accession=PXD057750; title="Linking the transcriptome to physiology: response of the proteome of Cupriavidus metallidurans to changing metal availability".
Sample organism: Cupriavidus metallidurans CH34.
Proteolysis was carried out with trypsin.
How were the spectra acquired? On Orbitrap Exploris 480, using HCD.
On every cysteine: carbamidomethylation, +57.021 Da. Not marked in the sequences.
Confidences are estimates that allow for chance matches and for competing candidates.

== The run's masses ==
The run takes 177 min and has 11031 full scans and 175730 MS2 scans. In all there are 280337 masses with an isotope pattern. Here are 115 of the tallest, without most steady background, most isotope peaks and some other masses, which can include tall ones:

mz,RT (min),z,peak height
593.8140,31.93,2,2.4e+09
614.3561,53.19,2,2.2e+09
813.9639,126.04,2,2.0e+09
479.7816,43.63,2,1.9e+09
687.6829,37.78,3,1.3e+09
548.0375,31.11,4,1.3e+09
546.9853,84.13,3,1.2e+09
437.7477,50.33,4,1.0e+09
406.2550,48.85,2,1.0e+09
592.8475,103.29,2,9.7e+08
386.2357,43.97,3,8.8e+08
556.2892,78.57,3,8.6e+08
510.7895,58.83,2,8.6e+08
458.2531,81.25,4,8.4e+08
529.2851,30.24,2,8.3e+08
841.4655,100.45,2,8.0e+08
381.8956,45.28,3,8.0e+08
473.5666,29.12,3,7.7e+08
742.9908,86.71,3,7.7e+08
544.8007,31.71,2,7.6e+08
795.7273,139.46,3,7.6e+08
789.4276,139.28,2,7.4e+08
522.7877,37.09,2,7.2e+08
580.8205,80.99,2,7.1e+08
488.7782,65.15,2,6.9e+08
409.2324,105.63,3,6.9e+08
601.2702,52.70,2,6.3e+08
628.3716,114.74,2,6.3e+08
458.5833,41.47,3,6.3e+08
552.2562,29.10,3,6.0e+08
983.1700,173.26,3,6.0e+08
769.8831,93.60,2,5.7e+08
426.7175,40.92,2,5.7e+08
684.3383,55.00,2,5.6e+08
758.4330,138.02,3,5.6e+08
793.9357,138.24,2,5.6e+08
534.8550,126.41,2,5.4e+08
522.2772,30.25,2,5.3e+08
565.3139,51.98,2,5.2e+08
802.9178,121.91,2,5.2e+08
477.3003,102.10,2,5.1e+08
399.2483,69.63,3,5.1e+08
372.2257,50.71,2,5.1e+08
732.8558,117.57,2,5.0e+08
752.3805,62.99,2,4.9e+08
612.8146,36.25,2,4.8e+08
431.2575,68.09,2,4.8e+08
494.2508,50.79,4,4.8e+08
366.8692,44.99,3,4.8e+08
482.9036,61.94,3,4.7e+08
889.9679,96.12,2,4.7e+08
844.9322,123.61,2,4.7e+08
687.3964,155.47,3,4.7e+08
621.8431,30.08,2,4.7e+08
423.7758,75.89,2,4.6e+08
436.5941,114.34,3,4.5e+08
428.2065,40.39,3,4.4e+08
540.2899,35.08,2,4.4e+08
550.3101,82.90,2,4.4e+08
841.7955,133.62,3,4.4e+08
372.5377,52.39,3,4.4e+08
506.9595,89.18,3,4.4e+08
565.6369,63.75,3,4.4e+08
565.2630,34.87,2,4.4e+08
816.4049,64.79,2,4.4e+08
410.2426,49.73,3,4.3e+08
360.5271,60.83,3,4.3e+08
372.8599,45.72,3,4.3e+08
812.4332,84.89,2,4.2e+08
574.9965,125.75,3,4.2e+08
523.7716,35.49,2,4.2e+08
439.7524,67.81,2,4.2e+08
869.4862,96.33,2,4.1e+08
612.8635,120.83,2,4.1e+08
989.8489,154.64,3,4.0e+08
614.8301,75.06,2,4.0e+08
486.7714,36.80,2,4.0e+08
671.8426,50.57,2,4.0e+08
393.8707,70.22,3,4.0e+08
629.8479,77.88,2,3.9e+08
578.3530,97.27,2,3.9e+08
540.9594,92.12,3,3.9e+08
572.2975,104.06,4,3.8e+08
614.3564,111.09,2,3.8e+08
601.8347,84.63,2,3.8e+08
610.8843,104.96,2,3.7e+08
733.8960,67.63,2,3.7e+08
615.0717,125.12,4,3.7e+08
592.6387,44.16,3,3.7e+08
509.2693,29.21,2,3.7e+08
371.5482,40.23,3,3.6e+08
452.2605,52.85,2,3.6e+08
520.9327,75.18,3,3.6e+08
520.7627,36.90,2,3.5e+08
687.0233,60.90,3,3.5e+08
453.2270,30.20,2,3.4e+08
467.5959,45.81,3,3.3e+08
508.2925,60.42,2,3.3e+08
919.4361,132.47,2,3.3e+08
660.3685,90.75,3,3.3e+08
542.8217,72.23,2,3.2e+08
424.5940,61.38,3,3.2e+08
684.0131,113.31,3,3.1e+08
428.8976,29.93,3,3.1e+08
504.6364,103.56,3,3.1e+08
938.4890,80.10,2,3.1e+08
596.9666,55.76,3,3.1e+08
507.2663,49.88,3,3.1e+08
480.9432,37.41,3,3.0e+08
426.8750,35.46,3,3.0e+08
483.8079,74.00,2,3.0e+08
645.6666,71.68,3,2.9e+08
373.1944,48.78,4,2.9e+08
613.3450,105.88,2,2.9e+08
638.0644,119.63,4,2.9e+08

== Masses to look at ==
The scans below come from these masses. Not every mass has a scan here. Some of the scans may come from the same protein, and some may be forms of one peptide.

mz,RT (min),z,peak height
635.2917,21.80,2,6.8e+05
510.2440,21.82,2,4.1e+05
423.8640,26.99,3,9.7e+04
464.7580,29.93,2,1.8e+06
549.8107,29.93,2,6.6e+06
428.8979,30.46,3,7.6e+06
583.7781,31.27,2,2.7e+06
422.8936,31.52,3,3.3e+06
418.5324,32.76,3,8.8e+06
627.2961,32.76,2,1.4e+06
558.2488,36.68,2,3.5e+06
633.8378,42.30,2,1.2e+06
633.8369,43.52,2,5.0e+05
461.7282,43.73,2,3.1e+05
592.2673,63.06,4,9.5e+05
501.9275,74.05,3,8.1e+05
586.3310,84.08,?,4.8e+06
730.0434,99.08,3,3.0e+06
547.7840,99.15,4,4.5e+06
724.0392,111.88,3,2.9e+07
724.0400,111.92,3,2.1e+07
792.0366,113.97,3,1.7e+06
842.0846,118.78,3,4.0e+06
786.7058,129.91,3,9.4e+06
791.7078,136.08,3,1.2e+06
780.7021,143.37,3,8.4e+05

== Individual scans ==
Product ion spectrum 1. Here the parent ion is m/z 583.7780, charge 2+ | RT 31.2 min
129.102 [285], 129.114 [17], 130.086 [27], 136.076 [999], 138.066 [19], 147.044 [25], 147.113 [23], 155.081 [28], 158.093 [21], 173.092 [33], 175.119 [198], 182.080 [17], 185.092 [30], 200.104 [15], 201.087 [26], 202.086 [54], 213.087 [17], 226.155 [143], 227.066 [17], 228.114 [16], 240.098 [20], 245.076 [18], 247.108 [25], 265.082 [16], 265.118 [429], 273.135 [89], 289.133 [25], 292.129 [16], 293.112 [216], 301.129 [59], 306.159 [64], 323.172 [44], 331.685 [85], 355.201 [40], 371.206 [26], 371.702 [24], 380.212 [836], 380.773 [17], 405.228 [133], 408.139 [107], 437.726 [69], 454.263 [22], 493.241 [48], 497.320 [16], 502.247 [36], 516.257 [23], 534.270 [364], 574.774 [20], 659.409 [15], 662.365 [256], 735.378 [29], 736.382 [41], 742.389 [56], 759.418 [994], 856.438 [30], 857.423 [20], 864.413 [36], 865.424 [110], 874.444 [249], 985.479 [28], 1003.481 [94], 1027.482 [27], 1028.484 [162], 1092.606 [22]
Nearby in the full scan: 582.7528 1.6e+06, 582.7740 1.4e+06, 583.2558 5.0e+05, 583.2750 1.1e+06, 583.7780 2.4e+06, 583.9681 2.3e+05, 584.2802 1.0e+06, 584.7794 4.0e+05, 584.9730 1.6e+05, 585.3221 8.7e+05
Peak annotations:
y1	175.119
y2	306.159
y3	405.228
y4	534.270
y5	662.365
y5++	331.685
y6	759.418
y6++	380.212
y7	874.444
y7++	437.726
y8	1003.481
y8++	502.247
b2	293.112
b3	408.139
y1-NH3	158.093
y2-NH3	289.133
y4-H2O	516.257
y5-NH3++	323.172
y6-NH3	742.389
y6-H2O++	371.206
y6-NH3++	371.702
y7-H2O	856.438
y7-NH3	857.423
y8-H2O	985.479
y8-H2O++	493.241
a2	265.118
prec-H2O++	574.774
internal-DP-CO	185.092
internal-DP	213.087
internal-PK	226.155
internal-ED-H2O	227.066
internal-ED	245.076
internal-PKEV	454.263
immonium R	129.114
immonium Y	136.076
First choice: YEDPKEVMR
Probability: 99%
From: Trigger factor (tig, Q1LM61)

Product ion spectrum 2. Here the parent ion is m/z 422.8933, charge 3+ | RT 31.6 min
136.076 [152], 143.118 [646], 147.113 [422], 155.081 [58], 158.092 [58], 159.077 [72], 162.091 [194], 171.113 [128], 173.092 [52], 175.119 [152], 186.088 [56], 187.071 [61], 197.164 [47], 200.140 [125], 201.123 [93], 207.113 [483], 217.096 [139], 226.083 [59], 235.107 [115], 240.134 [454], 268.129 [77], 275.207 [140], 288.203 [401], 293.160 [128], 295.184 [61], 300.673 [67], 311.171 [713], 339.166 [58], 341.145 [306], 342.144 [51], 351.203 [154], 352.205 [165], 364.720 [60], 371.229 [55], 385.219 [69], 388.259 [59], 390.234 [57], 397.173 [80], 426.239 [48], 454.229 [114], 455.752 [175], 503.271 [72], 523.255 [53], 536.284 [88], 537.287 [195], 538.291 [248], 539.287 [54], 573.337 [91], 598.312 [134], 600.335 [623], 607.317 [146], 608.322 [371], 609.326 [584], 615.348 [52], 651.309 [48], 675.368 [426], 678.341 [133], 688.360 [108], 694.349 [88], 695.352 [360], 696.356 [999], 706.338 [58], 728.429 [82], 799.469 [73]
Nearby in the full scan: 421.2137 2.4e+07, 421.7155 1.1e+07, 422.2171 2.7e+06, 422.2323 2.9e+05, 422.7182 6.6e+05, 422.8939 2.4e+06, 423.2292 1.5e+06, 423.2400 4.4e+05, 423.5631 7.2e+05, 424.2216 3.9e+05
Peak annotations:
y1	147.113
y3	388.259
y5	600.335
y5++	300.673
y6	728.429
y6++	364.720
y7	799.469
y11++	598.312
b3	226.083
b4	339.166
y3-NH3	371.229
y8-H2O++	455.752
a4	311.171
First choice: AN(-nh3)GLEAKPDQIK
Probability: 60%
From: Trigger factor (tig, Q1LM61), if the peptide is right

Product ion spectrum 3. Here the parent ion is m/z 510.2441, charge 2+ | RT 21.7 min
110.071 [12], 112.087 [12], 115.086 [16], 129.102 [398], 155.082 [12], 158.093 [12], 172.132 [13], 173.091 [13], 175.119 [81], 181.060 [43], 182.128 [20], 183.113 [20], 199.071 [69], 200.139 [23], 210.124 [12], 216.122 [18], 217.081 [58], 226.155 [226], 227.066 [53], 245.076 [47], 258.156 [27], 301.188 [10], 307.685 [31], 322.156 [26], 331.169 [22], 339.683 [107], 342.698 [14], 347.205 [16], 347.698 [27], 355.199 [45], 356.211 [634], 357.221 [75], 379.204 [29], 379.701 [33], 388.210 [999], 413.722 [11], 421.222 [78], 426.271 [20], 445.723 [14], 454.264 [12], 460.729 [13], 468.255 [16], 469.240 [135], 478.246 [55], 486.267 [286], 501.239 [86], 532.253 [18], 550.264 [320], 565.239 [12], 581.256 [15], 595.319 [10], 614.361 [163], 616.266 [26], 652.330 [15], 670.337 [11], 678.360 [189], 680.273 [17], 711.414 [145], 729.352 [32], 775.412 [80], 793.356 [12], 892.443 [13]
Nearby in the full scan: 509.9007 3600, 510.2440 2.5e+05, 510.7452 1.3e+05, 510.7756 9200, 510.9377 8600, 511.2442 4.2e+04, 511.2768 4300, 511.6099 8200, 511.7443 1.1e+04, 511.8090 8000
Peak annotations:
y1	175.119
y2	322.156
y3	421.222
y4	550.264
y5	678.360
y5++	339.683
y6	775.412
y6++	388.210
y7++	445.723
b2	245.076
y1-NH3	158.093
y2-CH4SO	258.156
y3-CH4SO	357.221
y4-CH4SO	486.267
y4-H2O	532.253
y5-CH4SO	614.361
y5-CH4SO++	307.685
y5-NH3++	331.169
y6-CH4SO	711.414
y6-CH4SO++	356.211
y6-H2O++	379.204
y6-NH3++	379.701
y7-CH4SO++	413.722
b2-H2O	227.066
b5-H2O	581.256
a2	217.081
prec-CH4SO++	478.246
prec-H2O++	501.239
internal-PK	226.155
internal-PKE	355.199
internal-PKEV	454.264
immonium R-NH3	112.087
First choice: EDPKEVM(ox)R
Probability: 99%
From: Trigger factor (tig, Q1LM61)

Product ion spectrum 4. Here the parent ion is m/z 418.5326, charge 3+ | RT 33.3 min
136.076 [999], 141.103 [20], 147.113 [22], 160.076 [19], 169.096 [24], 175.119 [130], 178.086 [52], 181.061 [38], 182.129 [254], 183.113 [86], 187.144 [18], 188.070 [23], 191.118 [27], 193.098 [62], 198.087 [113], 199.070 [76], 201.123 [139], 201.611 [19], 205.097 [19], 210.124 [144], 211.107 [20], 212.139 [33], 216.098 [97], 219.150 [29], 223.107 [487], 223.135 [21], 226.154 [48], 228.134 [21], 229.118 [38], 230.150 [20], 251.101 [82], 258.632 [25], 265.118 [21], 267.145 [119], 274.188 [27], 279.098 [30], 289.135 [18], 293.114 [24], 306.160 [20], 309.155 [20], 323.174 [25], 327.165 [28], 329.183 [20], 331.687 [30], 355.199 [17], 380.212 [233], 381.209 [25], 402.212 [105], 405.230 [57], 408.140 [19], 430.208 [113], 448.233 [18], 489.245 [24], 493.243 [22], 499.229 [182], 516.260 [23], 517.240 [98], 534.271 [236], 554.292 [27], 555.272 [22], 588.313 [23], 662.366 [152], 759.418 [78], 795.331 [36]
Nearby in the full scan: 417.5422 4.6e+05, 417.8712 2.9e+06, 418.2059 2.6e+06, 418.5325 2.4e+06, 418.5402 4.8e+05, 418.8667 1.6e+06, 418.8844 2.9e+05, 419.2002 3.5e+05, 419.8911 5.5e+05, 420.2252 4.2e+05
Relative to scan 1, the neutral mass is about 87.03 Da heavier. The peaks in common include that scan's y1, y2, y3, y4, y5, y5++, y6 and y6++.
Peak annotations:
y1	175.119
y2	306.160
y3	405.230
y4	534.271
y5	662.366
y5++	331.687
y6	759.418
y6++	380.212
b2	251.101
y2-NH3	289.135
y4-H2O	516.260
y4-NH3	517.240
y4-H2O++	258.632
y5-NH3++	323.174
y8-H2O++	493.243
a2	223.107
internal-EV-CO	201.123
internal-EV-H2O	211.107
internal-PK	226.154
internal-EV	229.118
internal-YE-CO	265.118
internal-YE	293.114
internal-PKE	355.199
internal-YED	408.140
immonium Y	136.076
First choice: SYEDPKEVMR
Probability: 99%
From: Trigger factor (tig, Q1LM61)

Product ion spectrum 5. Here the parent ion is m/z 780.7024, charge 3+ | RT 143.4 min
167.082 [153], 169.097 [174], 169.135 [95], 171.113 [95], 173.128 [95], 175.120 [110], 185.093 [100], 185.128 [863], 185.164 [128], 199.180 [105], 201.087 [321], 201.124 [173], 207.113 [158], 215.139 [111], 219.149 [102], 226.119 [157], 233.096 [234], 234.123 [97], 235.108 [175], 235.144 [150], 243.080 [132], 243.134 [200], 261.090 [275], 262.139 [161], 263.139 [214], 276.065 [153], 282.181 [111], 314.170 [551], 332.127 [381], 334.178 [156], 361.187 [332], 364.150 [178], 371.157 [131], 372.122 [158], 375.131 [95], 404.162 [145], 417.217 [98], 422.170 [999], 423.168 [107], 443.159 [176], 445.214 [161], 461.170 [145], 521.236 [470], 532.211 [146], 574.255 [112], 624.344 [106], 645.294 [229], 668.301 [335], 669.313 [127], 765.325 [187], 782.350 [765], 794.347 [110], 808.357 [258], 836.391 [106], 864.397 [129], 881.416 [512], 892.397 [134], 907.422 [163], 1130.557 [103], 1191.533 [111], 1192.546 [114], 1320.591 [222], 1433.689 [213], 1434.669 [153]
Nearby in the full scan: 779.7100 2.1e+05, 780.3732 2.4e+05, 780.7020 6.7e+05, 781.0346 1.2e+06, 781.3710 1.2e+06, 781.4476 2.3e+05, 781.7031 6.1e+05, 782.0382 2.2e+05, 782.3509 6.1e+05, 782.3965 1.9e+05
Peak annotations:
y2	262.139
y3	422.170
y4	521.236
y5	668.301
y6	782.350
y7	881.416
y10	1191.533
y11	1320.591
y12	1433.689
b2	185.128
b3	314.170
b4	445.214
b5	574.255
b6	645.294
b7	808.357
b8	907.422
y3-H2O	404.162
y6-NH3	765.325
y7-NH3	864.397
a4	417.217
internal-AE	201.087
internal-AY-CO	207.113
internal-LE-CO	215.139
internal-EM-CO	233.096
internal-AY	235.108
internal-YV-CO	235.144
internal-EM-H2O	243.080
internal-LE	243.134
internal-EM	261.090
internal-YV	263.139
internal-CD	276.065
internal-AEM	332.127
internal-AYV	334.178
internal-VNF	361.187
internal-EAY	364.150
internal-VCD	375.131
internal-AEME	461.170
y10 isotope	1192.546
First choice: LAEMEAYVLENN(-nh3)VVNFVCDK
Probability: 35%
Also possible: LAEMEAYVLEN(-nh3)NVVNFVCDK, probability 35%
The peaks do not settle the modification site.
From: Trigger factor (tig, Q1LM61), if the peptide is right

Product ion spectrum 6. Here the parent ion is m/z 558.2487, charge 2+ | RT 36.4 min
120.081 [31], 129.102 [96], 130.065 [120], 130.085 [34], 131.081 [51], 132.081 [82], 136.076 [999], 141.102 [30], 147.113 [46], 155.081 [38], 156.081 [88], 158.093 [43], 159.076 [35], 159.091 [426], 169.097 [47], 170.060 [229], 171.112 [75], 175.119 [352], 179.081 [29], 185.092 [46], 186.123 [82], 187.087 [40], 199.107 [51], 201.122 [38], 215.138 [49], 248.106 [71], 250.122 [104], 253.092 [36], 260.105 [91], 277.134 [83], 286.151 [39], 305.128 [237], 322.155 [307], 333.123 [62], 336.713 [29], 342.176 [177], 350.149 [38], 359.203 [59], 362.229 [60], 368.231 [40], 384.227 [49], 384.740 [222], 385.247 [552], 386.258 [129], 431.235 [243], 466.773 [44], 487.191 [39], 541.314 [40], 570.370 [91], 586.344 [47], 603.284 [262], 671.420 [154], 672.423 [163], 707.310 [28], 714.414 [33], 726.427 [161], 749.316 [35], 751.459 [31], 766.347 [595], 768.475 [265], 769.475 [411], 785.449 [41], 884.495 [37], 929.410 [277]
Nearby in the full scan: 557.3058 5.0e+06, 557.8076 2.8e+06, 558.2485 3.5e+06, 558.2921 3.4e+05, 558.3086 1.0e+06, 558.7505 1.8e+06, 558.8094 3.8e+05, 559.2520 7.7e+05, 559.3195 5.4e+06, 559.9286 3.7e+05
Peak annotations:
y1	175.119
y3	431.235
y5	603.284
y6	766.347
y7	929.410
b2	350.149
y1-NH3	158.093
y2-NH3	286.151
y6-NH3	749.316
a2	322.155
immonium Y	136.076
immonium W	159.091
First choice: WYYGDQQR
Probability: 99%
From: Trigger factor (tig, Q1LM61)

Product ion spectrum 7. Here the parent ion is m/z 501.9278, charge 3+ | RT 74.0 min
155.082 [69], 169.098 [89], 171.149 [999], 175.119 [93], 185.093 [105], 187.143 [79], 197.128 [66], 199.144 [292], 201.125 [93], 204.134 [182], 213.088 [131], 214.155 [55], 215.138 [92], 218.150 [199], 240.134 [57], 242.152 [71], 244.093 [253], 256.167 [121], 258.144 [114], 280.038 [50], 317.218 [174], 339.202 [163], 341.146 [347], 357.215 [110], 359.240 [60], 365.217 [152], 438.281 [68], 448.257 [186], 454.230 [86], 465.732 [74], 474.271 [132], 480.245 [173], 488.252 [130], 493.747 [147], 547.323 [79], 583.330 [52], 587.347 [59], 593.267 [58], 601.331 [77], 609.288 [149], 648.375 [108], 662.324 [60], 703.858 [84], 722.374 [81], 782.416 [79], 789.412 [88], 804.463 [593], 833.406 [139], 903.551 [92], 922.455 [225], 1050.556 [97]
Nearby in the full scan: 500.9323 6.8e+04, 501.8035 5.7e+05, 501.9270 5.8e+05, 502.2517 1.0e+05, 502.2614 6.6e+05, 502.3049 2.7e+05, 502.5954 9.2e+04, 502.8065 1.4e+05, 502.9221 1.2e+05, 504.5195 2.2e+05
Peak annotations:
y2	218.150
y3	365.217
y4	480.245
y5	609.288
y6	722.374
y8	922.455
y9	1050.556
y12++	703.858
b2	213.088
b3	341.146
b4	454.230
y2-NH3	201.125
y7-H2O	833.406
a2	185.093
First choice: PDQIKAEIEDFAK
Probability: 99%
From: Trigger factor (tig, Q1LM61)

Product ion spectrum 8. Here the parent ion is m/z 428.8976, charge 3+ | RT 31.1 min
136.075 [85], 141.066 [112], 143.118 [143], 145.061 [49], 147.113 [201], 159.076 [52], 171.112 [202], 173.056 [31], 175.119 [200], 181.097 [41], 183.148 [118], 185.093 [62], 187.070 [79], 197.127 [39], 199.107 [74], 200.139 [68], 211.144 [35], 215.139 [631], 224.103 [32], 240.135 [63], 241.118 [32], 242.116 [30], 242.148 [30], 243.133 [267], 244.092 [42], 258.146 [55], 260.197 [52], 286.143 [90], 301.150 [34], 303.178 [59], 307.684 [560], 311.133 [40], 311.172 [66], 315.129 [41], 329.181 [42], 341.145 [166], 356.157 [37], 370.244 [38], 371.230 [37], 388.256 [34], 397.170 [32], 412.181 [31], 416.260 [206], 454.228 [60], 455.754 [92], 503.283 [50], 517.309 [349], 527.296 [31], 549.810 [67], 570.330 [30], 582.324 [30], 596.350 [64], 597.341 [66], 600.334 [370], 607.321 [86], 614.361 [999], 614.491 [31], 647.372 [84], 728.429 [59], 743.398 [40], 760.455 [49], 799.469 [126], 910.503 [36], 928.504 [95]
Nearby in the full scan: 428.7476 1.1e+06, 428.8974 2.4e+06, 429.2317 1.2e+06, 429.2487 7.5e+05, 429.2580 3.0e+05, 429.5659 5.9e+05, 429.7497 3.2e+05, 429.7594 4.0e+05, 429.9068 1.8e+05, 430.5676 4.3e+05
Peak annotations:
y1	147.113
y2	260.197
y3	388.256
y4	503.283
y5	600.334
y6	728.429
y7	799.469
y8	928.504
y10++	549.810
y11++	607.321
b2	187.070
b3	244.092
y3-H2O	370.244
y3-NH3	371.230
y5-H2O	582.324
y8-H2O	910.503
y8-H2O++	455.754
a2	159.076
internal-EAK-H2O	311.172
internal-EAK	329.181
internal-PDQ	341.145
internal-PDQI	454.228
First choice: AN(deam)GLEAKPDQIK
Probability: 99%
From: Trigger factor (tig, Q1LM61)

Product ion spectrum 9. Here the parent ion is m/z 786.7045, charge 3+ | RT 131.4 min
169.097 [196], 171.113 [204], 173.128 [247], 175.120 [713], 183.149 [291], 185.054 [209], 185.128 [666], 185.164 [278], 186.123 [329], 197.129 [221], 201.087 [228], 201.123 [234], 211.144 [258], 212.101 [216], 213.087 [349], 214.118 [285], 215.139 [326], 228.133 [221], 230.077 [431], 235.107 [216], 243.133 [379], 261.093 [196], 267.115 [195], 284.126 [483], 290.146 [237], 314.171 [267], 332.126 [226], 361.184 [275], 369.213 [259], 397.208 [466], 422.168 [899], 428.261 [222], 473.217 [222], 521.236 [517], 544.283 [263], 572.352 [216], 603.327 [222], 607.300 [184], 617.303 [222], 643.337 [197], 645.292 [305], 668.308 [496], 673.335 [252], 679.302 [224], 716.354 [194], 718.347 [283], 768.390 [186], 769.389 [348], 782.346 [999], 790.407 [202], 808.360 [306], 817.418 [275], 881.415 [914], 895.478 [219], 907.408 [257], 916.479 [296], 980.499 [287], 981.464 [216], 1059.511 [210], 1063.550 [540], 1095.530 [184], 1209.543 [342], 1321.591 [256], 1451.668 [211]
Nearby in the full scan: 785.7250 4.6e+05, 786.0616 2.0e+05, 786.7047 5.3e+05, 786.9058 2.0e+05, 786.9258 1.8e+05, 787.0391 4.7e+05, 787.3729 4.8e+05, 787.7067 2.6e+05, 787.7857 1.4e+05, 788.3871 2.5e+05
Peak annotations:
y3	422.168
y4	521.236
y5	668.308
y6	782.346
y7	881.415
y8	980.499
y9	1095.530
y10	1209.543
y12	1451.668
b2	185.128
b3	314.171
b6	645.292
b7	808.360
b8	907.408
y11-NH3	1321.591
internal-AEM	332.126
internal-VNF	361.184
First choice: LAEMEAYVLENN(deam)VVNFVCDK
Probability: 55%
Also possible: LAEMEAYVLEN(deam)NVVNFVCDK, probability 40%
The peaks do not settle the modification site.
From: Trigger factor (tig, Q1LM61)

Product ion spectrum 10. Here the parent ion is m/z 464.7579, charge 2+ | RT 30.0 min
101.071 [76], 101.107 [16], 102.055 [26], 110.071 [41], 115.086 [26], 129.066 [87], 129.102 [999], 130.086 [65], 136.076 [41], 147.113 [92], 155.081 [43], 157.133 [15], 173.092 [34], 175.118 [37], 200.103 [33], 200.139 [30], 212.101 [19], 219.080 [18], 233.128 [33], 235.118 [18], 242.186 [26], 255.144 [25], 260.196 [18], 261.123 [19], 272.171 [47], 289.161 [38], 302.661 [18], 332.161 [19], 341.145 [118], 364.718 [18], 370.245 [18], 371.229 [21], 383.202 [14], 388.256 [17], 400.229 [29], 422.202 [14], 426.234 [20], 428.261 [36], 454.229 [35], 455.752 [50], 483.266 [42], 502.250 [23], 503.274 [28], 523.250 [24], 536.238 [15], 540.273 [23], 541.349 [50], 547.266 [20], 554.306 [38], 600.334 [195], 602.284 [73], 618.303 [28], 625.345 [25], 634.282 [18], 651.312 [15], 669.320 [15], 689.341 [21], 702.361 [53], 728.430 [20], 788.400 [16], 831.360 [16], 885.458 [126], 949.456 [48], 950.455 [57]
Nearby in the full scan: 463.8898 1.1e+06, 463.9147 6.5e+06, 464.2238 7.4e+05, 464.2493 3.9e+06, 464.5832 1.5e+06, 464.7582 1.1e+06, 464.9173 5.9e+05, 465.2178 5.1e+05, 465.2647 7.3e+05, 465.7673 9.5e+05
Against scan 8, the neutral mass is about 356.17 Da lighter. Recurring here: scan 8's y1, y2, y3, y5 and y6.
Peak annotations:
y1	147.113
y2	260.196
y3	388.256
y5	600.334
y6	728.430
y6++	364.718
b4	426.234
b6	669.320
y1-H2O	129.102
y1-NH3	130.086
y2-H2O	242.186
y3-H2O	370.245
y3-NH3	371.229
b5-H2O	523.250
b6-H2O	651.312
a1	102.055
a2	173.092
prec-H2O++	455.752
immonium Q	101.071
immonium K	101.107
First choice: EAKPDQIK
Probability: 99%
From: Trigger factor (tig, Q1LM61)

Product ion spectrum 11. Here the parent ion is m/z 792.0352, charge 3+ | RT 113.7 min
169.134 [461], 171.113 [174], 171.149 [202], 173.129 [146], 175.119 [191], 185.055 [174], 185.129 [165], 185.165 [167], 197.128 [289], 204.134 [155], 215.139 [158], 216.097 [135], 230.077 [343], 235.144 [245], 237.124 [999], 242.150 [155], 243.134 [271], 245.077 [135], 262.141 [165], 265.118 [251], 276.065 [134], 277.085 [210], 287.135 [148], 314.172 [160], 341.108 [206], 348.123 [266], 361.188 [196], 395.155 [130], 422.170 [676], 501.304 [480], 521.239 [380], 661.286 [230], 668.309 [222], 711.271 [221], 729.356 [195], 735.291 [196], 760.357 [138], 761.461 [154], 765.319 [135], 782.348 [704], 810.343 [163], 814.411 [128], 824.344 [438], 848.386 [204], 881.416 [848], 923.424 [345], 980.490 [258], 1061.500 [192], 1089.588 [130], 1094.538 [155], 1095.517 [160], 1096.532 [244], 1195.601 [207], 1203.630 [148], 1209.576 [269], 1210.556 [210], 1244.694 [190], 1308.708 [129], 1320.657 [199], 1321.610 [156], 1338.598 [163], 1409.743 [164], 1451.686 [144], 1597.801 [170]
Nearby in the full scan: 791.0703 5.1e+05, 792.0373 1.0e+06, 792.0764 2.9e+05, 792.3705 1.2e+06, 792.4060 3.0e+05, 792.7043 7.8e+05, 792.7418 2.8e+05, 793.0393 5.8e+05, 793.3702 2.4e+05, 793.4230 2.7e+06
Peak annotations:
y2	262.141
y3	422.170
y4	521.239
y5	668.309
y6	782.348
y7	881.416
y8	980.490
y9	1095.517
y10	1209.576
y11	1338.598
y12	1451.686
b2	185.129
b3	314.172
b6	661.286
b7	824.344
b8	923.424
y6-NH3	765.319
b7-CH4SO	760.357
internal-AEM(ox)	348.123
internal-VNF	361.188
First choice: LAEM(ox)EAYVLENN(deam)VVNFVCDK
Probability: 70%
Also possible: LAEM(ox)EAYVLEN(deam)NVVNFVCDK, probability 30%
The peaks do not settle the modification site.
From: Trigger factor (tig, Q1LM61)

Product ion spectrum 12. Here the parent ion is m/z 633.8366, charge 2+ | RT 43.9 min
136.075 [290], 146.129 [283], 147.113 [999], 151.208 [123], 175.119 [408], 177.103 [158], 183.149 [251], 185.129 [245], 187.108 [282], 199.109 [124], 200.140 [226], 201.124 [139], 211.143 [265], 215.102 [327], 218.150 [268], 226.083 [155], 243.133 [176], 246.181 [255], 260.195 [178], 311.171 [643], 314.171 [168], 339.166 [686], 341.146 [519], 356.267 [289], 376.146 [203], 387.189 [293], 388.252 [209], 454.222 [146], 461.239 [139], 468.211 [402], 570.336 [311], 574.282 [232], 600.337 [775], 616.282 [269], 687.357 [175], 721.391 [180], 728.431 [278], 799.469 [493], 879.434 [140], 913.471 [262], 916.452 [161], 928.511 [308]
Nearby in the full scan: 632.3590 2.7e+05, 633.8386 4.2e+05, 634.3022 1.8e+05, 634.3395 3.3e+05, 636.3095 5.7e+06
Against scan 8, this peptide measures about 18.01 Da lighter. Shared peaks include scan 8's y1, y2, y3, y5, y6, y7 and y8. Moved by the same mass: scan 8's b3 to 226.083.
Peak annotations:
y1	147.113
y2	260.195
y3	388.252
y5	600.337
y6	728.431
y7	799.469
y8	928.511
b3	226.083
b4	339.166
b5	468.211
a4	311.171
internal-LEA	314.171
internal-PDQ	341.146
First choice: AN(-nh3)GLEAKPDQIK
Probability: 70%
From: Trigger factor (tig, Q1LM61), if the peptide is right

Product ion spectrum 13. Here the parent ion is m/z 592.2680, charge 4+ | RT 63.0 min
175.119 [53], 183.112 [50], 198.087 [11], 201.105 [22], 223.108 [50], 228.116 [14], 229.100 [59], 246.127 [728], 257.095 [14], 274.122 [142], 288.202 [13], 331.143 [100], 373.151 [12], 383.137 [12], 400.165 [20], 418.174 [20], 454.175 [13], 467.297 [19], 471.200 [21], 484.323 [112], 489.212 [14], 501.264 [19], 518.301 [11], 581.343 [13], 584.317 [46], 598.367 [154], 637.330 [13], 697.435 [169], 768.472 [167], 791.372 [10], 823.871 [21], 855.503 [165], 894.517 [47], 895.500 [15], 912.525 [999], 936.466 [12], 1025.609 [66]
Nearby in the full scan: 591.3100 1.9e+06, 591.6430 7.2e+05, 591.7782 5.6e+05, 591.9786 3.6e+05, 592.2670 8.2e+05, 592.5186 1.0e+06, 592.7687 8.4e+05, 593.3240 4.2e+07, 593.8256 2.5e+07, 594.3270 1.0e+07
Peak annotations:
y1	175.119
y12++	823.871
a2	223.108
First choice: SYEDPKEVM(ox)RWYYGDQQR
Probability: 50%
From: Trigger factor (tig, Q1LM61), if the peptide is right

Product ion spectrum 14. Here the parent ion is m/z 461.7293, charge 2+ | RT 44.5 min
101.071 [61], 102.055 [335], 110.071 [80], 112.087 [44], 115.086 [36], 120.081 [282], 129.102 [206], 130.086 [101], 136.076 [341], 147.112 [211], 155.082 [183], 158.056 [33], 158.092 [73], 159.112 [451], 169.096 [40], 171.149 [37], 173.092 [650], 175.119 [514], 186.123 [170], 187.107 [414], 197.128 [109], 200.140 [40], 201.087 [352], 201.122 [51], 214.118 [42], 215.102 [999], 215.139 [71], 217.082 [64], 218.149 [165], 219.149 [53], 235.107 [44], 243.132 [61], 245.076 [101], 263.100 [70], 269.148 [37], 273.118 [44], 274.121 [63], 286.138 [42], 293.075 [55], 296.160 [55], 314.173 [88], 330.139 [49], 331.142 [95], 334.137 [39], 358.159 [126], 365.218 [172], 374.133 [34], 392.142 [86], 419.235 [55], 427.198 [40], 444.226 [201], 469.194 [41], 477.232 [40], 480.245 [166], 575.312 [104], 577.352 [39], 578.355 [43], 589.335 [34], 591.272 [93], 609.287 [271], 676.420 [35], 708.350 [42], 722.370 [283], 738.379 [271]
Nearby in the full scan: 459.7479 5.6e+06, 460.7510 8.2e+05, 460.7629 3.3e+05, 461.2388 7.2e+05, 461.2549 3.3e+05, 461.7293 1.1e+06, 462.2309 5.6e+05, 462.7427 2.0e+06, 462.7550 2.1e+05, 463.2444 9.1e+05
Against scan 7, this peptide measures about 581.32 Da lighter. Shared peaks include that scan's y2, y3, y4, y5 and y6.
Peak annotations:
y1	147.112
y2	218.149
y3	365.218
y4	480.245
y5	609.287
y6	722.370
b2	201.087
b3	314.173
y1-H2O	129.102
y1-NH3	130.086
y2-H2O	200.140
y2-NH3	201.122
y5-H2O	591.272
b3-H2O	296.160
a2	173.092
internal-DFA	334.137
internal-IED	358.159
internal-EDF-H2O	374.133
internal-EDF	392.142
immonium E	102.055
immonium F	120.081
First choice: AEIEDFAK
Probability: 99%
From: Trigger factor (tig, Q1LM61)

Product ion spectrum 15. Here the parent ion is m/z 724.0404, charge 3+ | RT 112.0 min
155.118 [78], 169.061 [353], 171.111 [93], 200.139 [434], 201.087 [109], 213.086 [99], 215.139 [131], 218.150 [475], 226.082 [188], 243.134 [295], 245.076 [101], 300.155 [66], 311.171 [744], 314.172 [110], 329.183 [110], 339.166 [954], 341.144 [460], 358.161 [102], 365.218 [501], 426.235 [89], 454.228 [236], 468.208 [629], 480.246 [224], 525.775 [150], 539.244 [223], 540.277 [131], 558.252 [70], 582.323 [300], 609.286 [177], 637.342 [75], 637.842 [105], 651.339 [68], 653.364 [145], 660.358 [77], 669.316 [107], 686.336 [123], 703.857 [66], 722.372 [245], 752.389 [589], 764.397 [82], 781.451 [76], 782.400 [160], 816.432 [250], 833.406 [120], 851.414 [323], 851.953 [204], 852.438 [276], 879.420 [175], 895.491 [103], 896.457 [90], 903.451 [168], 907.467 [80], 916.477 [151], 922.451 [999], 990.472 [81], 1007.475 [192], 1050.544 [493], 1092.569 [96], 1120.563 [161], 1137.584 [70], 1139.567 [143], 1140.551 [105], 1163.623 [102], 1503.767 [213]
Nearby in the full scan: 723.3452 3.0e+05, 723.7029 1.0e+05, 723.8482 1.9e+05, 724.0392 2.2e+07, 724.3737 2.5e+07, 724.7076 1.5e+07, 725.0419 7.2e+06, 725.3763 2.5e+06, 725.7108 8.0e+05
Compared with scan 7, this peptide measures about 666.34 Da heavier. The peaks in common include that scan's y2, y3, y4, y5, y6, y8, y9 and y12++. Moved by the same mass: that scan's b2 to 879.420 (b9 here), b3 to 1007.475 (b10 here), b4 to 1120.563 (b11 here).
Peak annotations:
y2	218.150
y3	365.218
y4	480.246
y5	609.286
y6	722.372
y7	851.414
y8	922.451
y9	1050.544
y9++	525.775
y10	1163.623
y10++	582.323
y12++	703.857
y13	1503.767
y13++	752.389
y14++	816.432
y15++	851.953
y16++	916.477
b2	169.061
b3	226.082
b4	339.166
b5	468.208
b6	539.244
b8	764.397
b9	879.420
b10	1007.475
b11	1120.563
b13++	660.358
b17++	903.451
y2-H2O	200.139
y7-H2O	833.406
y11-H2O++	637.342
y11-NH3++	637.842
y16-H2O++	907.467
b13-H2O++	651.339
a4	311.171
a11	1092.569
internal-GL	171.111
internal-EA	201.087
internal-PD	213.086
internal-LE-CO	215.139
internal-LE	243.134
internal-ED	245.076
internal-GLE	300.155
internal-LEA	314.172
internal-EAK	329.183
internal-PDQ	341.144
internal-IED	358.161
internal-EAKP	426.235
internal-PDQI	454.228
internal-PDQIKA	653.364
First choice: AN(-nh3)GLEAKPDQIKAEIEDFAK
Probability: 75%
From: Trigger factor (tig, Q1LM61), if the peptide is right

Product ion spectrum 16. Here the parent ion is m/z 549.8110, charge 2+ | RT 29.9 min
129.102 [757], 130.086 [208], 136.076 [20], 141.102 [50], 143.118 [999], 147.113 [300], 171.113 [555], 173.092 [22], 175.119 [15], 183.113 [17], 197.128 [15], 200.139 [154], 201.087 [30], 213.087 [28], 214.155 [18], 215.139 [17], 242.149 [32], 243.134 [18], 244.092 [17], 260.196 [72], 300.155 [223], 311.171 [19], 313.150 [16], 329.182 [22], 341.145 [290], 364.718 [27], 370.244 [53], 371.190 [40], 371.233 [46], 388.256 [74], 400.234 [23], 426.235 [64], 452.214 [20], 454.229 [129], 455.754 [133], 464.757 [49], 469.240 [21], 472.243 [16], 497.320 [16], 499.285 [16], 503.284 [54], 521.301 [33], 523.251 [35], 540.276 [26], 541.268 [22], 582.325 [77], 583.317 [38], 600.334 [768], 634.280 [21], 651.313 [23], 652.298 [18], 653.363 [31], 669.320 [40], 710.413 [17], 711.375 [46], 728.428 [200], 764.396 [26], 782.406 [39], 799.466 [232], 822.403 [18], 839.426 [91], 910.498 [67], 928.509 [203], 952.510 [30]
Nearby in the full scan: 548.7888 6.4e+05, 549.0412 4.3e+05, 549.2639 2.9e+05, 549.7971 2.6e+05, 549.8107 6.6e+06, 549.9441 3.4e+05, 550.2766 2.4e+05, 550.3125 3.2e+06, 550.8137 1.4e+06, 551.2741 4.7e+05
Against scan 10, the neutral mass is about 170.11 Da heavier. The two peak together, so the shorter may have broken off the longer in the ion source. The peaks in common include that scan's y1, y2, y3, y5, y6 and y6++. Moved by the same mass: scan 10's b6 to 839.426 (b8 here).
Peak annotations:
y1	147.113
y2	260.196
y3	388.256
y4	503.284
y5	600.334
y6	728.428
y6++	364.718
y7	799.466
y7++	400.234
y8	928.509
y8++	464.757
y9++	521.301
b2	171.113
b3	300.155
b4	371.190
b5	499.285
b8	839.426
b9	952.510
y1-H2O	129.102
y1-NH3	130.086
y3-H2O	370.244
y5-H2O	582.325
y6-H2O	710.413
y8-H2O	910.498
y8-H2O++	455.754
b8-NH3	822.403
a2	143.118
internal-EA-CO	173.092
internal-AK	200.139
internal-EA	201.087
internal-PD	213.087
internal-QI-CO	214.155
internal-LE-CO	215.139
internal-QI	242.149
internal-LE	243.134
internal-DQ	244.092
internal-EAK-H2O	311.171
internal-EAK	329.182
internal-PDQ	341.145
internal-EAKP	426.235
internal-PDQI	454.229
internal-KPDQ	469.240
First choice: GLEAKPDQIK
Probability: 99%
From: Trigger factor (tig, Q1LM61)

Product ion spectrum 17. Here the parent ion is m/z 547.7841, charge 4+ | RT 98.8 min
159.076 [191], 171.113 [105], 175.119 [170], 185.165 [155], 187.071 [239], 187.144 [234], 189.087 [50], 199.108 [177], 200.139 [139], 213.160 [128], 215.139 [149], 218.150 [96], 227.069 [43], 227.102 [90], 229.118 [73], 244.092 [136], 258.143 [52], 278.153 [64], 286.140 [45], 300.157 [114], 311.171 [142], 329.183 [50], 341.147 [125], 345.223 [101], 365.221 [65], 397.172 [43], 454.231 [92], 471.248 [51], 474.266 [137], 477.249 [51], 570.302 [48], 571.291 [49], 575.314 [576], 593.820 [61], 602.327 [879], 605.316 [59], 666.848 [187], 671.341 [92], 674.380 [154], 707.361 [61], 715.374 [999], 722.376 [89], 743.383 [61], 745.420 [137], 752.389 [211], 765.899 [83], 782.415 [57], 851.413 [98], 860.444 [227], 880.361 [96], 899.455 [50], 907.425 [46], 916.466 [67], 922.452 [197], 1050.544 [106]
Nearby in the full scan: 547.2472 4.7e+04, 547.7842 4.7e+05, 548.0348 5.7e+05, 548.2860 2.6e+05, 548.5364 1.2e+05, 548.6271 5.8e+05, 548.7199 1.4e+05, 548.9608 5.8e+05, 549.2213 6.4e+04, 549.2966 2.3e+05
Relative to scan 8, this peptide measures about 903.44 Da heavier. Recurring here: scan 8's b2 and b3. Moved by the same mass: scan 8's y1 to 1050.544 (y9 here).
Peak annotations:
y2	218.150
y3	365.221
y6	722.376
y7	851.413
y8	922.452
y9	1050.544
y13++	752.389
y16++	916.466
b2	187.071
b3	244.092
b8	782.415
b16+++	570.302
y2-H2O	200.139
y13-H2O++	743.383
b3-NH3	227.069
a2	159.076
internal-N(deam)GL	286.140
internal-GLE	300.157
internal-EAK-H2O	311.171
internal-EAK	329.183
internal-PDQ	341.147
internal-PDQI	454.231
First choice: AN(deam)GLEAKPDQIKAEIEDFAK
Probability: 95%
From: Trigger factor (tig, Q1LM61)

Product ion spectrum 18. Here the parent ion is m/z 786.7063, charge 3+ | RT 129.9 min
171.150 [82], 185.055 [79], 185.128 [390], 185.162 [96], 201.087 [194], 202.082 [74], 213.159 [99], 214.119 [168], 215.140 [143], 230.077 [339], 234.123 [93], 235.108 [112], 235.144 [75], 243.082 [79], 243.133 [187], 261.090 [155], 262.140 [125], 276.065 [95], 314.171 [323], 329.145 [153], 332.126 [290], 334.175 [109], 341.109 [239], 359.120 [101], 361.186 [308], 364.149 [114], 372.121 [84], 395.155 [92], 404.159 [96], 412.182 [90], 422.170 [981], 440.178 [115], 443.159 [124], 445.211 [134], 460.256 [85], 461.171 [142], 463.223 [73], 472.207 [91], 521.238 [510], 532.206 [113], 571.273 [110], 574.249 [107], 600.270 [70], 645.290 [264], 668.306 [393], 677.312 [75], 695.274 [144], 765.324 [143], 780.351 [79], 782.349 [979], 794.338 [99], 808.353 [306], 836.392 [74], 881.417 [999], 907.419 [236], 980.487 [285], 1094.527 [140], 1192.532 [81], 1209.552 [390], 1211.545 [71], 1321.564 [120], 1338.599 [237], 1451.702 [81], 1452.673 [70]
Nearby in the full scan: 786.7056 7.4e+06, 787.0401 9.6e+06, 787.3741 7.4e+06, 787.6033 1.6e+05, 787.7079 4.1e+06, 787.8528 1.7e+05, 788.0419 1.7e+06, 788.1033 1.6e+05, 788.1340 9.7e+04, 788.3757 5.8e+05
Peak annotations:
y2	262.140
y3	422.170
y4	521.238
y5	668.306
y6	782.349
y7	881.417
y8	980.487
y9	1094.527
y10	1209.552
y11	1338.599
b2	185.128
b3	314.171
b4	445.211
b5	574.249
b6	645.290
b7	808.353
b8	907.419
y3-H2O	404.159
y6-NH3	765.324
y10-NH3	1192.532
y11-NH3	1321.564
internal-VL-CO	185.162
internal-AE	201.087
internal-N(deam)N-CO	202.082
internal-VL	213.159
internal-NV	214.119
internal-LE-CO	215.140
internal-N(deam)N	230.077
internal-AY	235.108
internal-LE	243.133
internal-EM	261.090
internal-CD	276.065
internal-N(deam)NV	329.145
internal-AEM	332.126
internal-AYV	334.175
internal-EN(deam)N-H2O	341.109
internal-EN(deam)N	359.120
internal-VNF	361.186
internal-EAY	364.149
internal-VVNF	460.256
internal-AEME	461.171
internal-LEN(deam)N	472.207
First choice: LAEMEAYVLEN(deam)NVVNFVCDK
Probability: 85%
Also possible: LAEMEAYVLENN(deam)VVNFVCDK, probability 10%
The peaks do not settle the modification site.
From: Trigger factor (tig, Q1LM61)

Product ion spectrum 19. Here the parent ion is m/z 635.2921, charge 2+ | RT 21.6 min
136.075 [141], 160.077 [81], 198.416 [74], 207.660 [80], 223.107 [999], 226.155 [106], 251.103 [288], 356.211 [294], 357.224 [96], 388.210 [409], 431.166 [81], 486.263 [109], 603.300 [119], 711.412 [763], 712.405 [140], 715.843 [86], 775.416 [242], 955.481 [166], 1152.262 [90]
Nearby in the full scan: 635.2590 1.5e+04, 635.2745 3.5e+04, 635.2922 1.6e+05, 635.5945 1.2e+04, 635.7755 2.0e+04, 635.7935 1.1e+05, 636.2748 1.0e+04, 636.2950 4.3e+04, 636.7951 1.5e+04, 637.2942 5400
Relative to scan 4, this peptide measures about 15.99 Da heavier. Recurring here: that scan's b2. Shifted by that mass, divided by the ion's charge: scan 4's y6 to 775.416, y6++ to 388.210.
Peak annotations:
y6	775.416
y6++	388.210
b2	251.103
y3-CH4SO	357.224
y6-CH4SO	711.412
y6-CH4SO++	356.211
y8-CH4SO	955.481
a2	223.107
internal-PK	226.155
immonium Y	136.075
First choice: SYEDPKEVM(ox)R
Probability: 60%
From: Trigger factor (tig, Q1LM61), if the peptide is right

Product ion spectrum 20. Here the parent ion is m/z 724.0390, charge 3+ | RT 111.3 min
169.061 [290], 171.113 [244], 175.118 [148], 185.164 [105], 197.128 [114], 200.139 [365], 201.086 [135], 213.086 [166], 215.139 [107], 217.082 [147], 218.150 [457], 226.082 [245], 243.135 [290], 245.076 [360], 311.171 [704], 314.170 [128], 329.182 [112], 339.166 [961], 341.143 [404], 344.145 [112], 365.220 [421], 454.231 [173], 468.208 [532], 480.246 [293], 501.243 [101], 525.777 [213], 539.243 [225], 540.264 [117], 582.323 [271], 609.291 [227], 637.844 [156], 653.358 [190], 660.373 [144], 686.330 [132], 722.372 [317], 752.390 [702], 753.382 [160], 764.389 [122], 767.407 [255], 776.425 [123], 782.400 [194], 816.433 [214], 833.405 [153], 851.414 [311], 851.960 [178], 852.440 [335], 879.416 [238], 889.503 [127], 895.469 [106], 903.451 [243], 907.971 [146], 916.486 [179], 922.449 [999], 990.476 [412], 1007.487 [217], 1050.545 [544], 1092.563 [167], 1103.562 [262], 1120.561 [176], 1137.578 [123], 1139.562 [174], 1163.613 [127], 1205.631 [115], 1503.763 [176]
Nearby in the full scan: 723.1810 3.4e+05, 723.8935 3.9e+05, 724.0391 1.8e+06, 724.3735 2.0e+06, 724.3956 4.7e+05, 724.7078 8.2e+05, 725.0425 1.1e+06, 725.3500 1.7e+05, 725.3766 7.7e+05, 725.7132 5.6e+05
Compared with scan 17, the neutral mass is about 18.01 Da lighter. Recurring here: that scan's y2, y3, y6, y7, y8, y9, y13++ and y16++. Moved by the same mass: that scan's b2 to 169.061, b3 to 226.082, b8 to 764.389.
Peak annotations:
y2	218.150
y3	365.220
y4	480.246
y5	609.291
y6	722.372
y7	851.414
y8	922.449
y9	1050.545
y9++	525.777
y10	1163.613
y10++	582.323
y13	1503.763
y13++	752.390
y14++	816.433
y15++	851.960
y16++	916.486
b2	169.061
b3	226.082
b4	339.166
b5	468.208
b6	539.243
b8	764.389
b9	879.416
b10	1007.487
b11	1120.561
b17++	903.451
y2-H2O	200.139
y7-H2O	833.405
y11-NH3++	637.844
y16-NH3++	907.971
a4	311.171
a11	1092.563
internal-GL	171.113
internal-EA	201.086
internal-PD	213.086
internal-LE-CO	215.139
internal-ED-CO	217.082
internal-LE	243.135
internal-ED	245.076
internal-LEA	314.170
internal-EAK	329.182
internal-PDQ	341.143
internal-PDQI	454.231
internal-PDQIKA	653.358
First choice: AN(-nh3)GLEAKPDQIKAEIEDFAK
Probability: 70%
From: Trigger factor (tig, Q1LM61), if the peptide is right

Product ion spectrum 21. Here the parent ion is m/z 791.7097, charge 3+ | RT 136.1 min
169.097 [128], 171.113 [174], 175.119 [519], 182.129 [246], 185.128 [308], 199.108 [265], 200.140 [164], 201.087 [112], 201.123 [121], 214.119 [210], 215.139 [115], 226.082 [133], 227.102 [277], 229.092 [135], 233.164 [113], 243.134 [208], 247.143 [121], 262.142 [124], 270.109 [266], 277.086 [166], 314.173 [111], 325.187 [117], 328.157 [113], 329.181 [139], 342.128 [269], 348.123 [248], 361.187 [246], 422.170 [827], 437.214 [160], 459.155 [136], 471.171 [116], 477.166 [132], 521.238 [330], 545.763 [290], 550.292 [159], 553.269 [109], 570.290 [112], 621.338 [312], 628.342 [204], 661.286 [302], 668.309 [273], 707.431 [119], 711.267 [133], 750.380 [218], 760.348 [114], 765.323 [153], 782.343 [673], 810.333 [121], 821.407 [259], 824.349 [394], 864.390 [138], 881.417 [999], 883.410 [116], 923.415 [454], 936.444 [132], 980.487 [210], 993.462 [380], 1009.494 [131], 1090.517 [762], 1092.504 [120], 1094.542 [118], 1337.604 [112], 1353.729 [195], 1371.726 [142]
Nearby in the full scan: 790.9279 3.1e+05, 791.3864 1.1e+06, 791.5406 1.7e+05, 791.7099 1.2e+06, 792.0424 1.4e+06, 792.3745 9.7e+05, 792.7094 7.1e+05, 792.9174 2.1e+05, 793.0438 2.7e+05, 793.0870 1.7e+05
Compared with scan 18, this peptide measures about 15.01 Da heavier. The peaks in common include that scan's y2, y3, y4, y5, y6, y7, y8 and y9.
Peak annotations:
y2	262.142
y3	422.170
y4	521.238
y5	668.309
y6	782.343
y7	881.417
y8	980.487
y9	1094.542
y11	1337.604
b2	185.128
b3	314.173
b6	661.286
b7	824.349
b8	923.415
y6-NH3	765.323
y7-NH3	864.390
b7-CH4SO	760.348
internal-AEM(ox)	348.123
internal-VNF	361.187
internal-AEM(ox)E	477.166
First choice: LAEM(ox)EAYVLENNVVNFVCDK
Probability: 99%
From: Trigger factor (tig, Q1LM61)
Probable co-eluting peptide: AITGVWLAPEDEPGDAEALFDR (3+, m/z 791.39): y1 175.119, y3 437.214, y5 621.338, b6 628.342, y6 750.380, y8 936.444, y9 993.462, y10 1090.517

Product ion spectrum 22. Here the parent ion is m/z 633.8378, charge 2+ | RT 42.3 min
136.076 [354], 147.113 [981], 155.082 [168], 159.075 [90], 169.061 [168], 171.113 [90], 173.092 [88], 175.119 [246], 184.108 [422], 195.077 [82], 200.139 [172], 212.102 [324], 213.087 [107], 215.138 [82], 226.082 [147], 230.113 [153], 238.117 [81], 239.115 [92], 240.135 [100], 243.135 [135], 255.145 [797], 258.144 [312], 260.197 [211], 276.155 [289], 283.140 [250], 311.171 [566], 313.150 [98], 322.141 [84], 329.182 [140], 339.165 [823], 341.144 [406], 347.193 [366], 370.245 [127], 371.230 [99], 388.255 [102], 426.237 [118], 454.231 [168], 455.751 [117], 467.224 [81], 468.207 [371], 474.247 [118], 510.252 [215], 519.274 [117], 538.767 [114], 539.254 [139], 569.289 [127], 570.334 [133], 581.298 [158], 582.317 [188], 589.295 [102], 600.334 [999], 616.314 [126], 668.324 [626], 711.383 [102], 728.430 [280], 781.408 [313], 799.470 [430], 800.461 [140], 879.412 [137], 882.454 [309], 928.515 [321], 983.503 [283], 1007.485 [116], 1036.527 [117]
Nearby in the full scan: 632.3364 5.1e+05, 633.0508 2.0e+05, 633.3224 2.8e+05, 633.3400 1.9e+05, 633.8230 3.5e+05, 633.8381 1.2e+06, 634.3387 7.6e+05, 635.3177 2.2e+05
Relative to scan 8, this peptide measures about 18.01 Da lighter. The peaks in common include scan 8's y1, y2, y3, y5, y6, y7 and y8. Moved by the same mass: that scan's b2 to 169.061, b3 to 226.082.
Peak annotations:
y1	147.113
y2	260.197
y3	388.255
y5	600.334
y6	728.430
y7	799.470
y8	928.515
b2	169.061
b3	226.082
b4	339.165
b5	468.207
b9	879.412
b10	1007.485
y3-H2O	370.245
y3-NH3	371.230
y5-H2O	582.317
y8-H2O++	455.751
b4-NH3	322.141
a4	311.171
internal-EAK	329.182
internal-PDQ	341.144
internal-EAKP	426.237
internal-PDQI	454.231
First choice: AN(-nh3)GLEAKPDQIK
Probability: 75%
From: Trigger factor (tig, Q1LM61), if the peptide is right

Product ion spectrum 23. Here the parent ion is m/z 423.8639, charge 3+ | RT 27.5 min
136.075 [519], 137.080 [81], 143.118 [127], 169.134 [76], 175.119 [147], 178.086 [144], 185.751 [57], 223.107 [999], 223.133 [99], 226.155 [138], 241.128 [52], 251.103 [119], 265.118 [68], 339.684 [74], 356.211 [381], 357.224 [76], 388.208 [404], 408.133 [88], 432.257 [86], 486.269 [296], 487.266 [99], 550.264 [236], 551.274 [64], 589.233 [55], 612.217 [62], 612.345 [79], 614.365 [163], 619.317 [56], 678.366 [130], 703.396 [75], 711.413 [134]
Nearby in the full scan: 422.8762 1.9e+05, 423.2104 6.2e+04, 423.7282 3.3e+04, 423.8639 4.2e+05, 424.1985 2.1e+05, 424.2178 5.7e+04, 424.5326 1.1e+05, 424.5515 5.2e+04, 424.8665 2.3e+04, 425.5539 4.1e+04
Compared with scan 4, the neutral mass is about 15.99 Da heavier. Recurring here: that scan's b2 and y1. Shifted by that mass, divided by the ion's charge: that scan's y4 to 550.264, y5 to 678.366, y5++ to 339.684, y6++ to 388.208.
Peak annotations:
y1	175.119
y4	550.264
y5	678.366
y5++	339.684
y6++	388.208
b2	251.103
y3-CH4SO	357.224
y4-CH4SO	486.269
y5-CH4SO	614.365
y6-CH4SO	711.413
y6-CH4SO++	356.211
a2	223.107
internal-PK	226.155
immonium Y	136.075
immonium Y isotope	137.080
First choice: SYEDPKEVM(ox)R
Probability: 99%
From: Trigger factor (tig, Q1LM61)

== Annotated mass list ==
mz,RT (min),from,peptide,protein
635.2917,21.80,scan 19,SYEDPKEVM(ox)R (uncertain),"tig, if the peptide is right"
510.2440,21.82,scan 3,EDPKEVM(ox)R,tig
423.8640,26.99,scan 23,SYEDPKEVM(ox)R,tig
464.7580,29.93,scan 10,EAKPDQIK,tig
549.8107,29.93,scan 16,GLEAKPDQIK,tig
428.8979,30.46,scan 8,AN(deam)GLEAKPDQIK,tig
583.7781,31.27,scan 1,YEDPKEVMR,tig
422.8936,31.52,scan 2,AN(-nh3)GLEAKPDQIK (uncertain),"tig, if the peptide is right"
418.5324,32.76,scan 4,SYEDPKEVMR,tig
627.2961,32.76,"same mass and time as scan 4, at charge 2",SYEDPKEVMR,tig
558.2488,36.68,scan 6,WYYGDQQR,tig
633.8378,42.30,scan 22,AN(-nh3)GLEAKPDQIK (uncertain),"tig, if the peptide is right"
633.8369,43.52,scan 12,AN(-nh3)GLEAKPDQIK (uncertain),"tig, if the peptide is right"
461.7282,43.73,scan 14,AEIEDFAK,tig
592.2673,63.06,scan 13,SYEDPKEVM(ox)RWYYGDQQR (uncertain),"tig, if the peptide is right"
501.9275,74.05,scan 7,PDQIKAEIEDFAK,tig
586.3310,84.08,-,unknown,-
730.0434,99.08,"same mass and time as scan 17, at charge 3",AN(deam)GLEAKPDQIKAEIEDFAK,tig
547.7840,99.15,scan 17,AN(deam)GLEAKPDQIKAEIEDFAK,tig
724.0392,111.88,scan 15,AN(-nh3)GLEAKPDQIKAEIEDFAK (uncertain),"tig, if the peptide is right"
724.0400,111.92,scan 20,AN(-nh3)GLEAKPDQIKAEIEDFAK (uncertain),"tig, if the peptide is right"
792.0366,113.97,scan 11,LAEM(ox)EAYVLENN(deam)VVNFVCDK (site uncertain),tig
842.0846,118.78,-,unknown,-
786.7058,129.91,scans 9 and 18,LAEMEAYVLEN(deam)NVVNFVCDK (site uncertain),tig
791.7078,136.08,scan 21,LAEM(ox)EAYVLENNVVNFVCDK,tig
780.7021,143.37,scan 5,LAEMEAYVLENN(-nh3)VVNFVCDK (only a guess),"tig, if the peptide is right"

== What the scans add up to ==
- Scans 1, 3, 4, 6, 7, 8, 9, 10, 11, 14, 16, 17, 18, 21 and 23: 11 peptides of Trigger factor (tig, Q1LM61). These scans cover residues 372-429 of its 449 residues. Scans 2, 5, 12, 13, 15, 19, 20 and 22 may belong here too.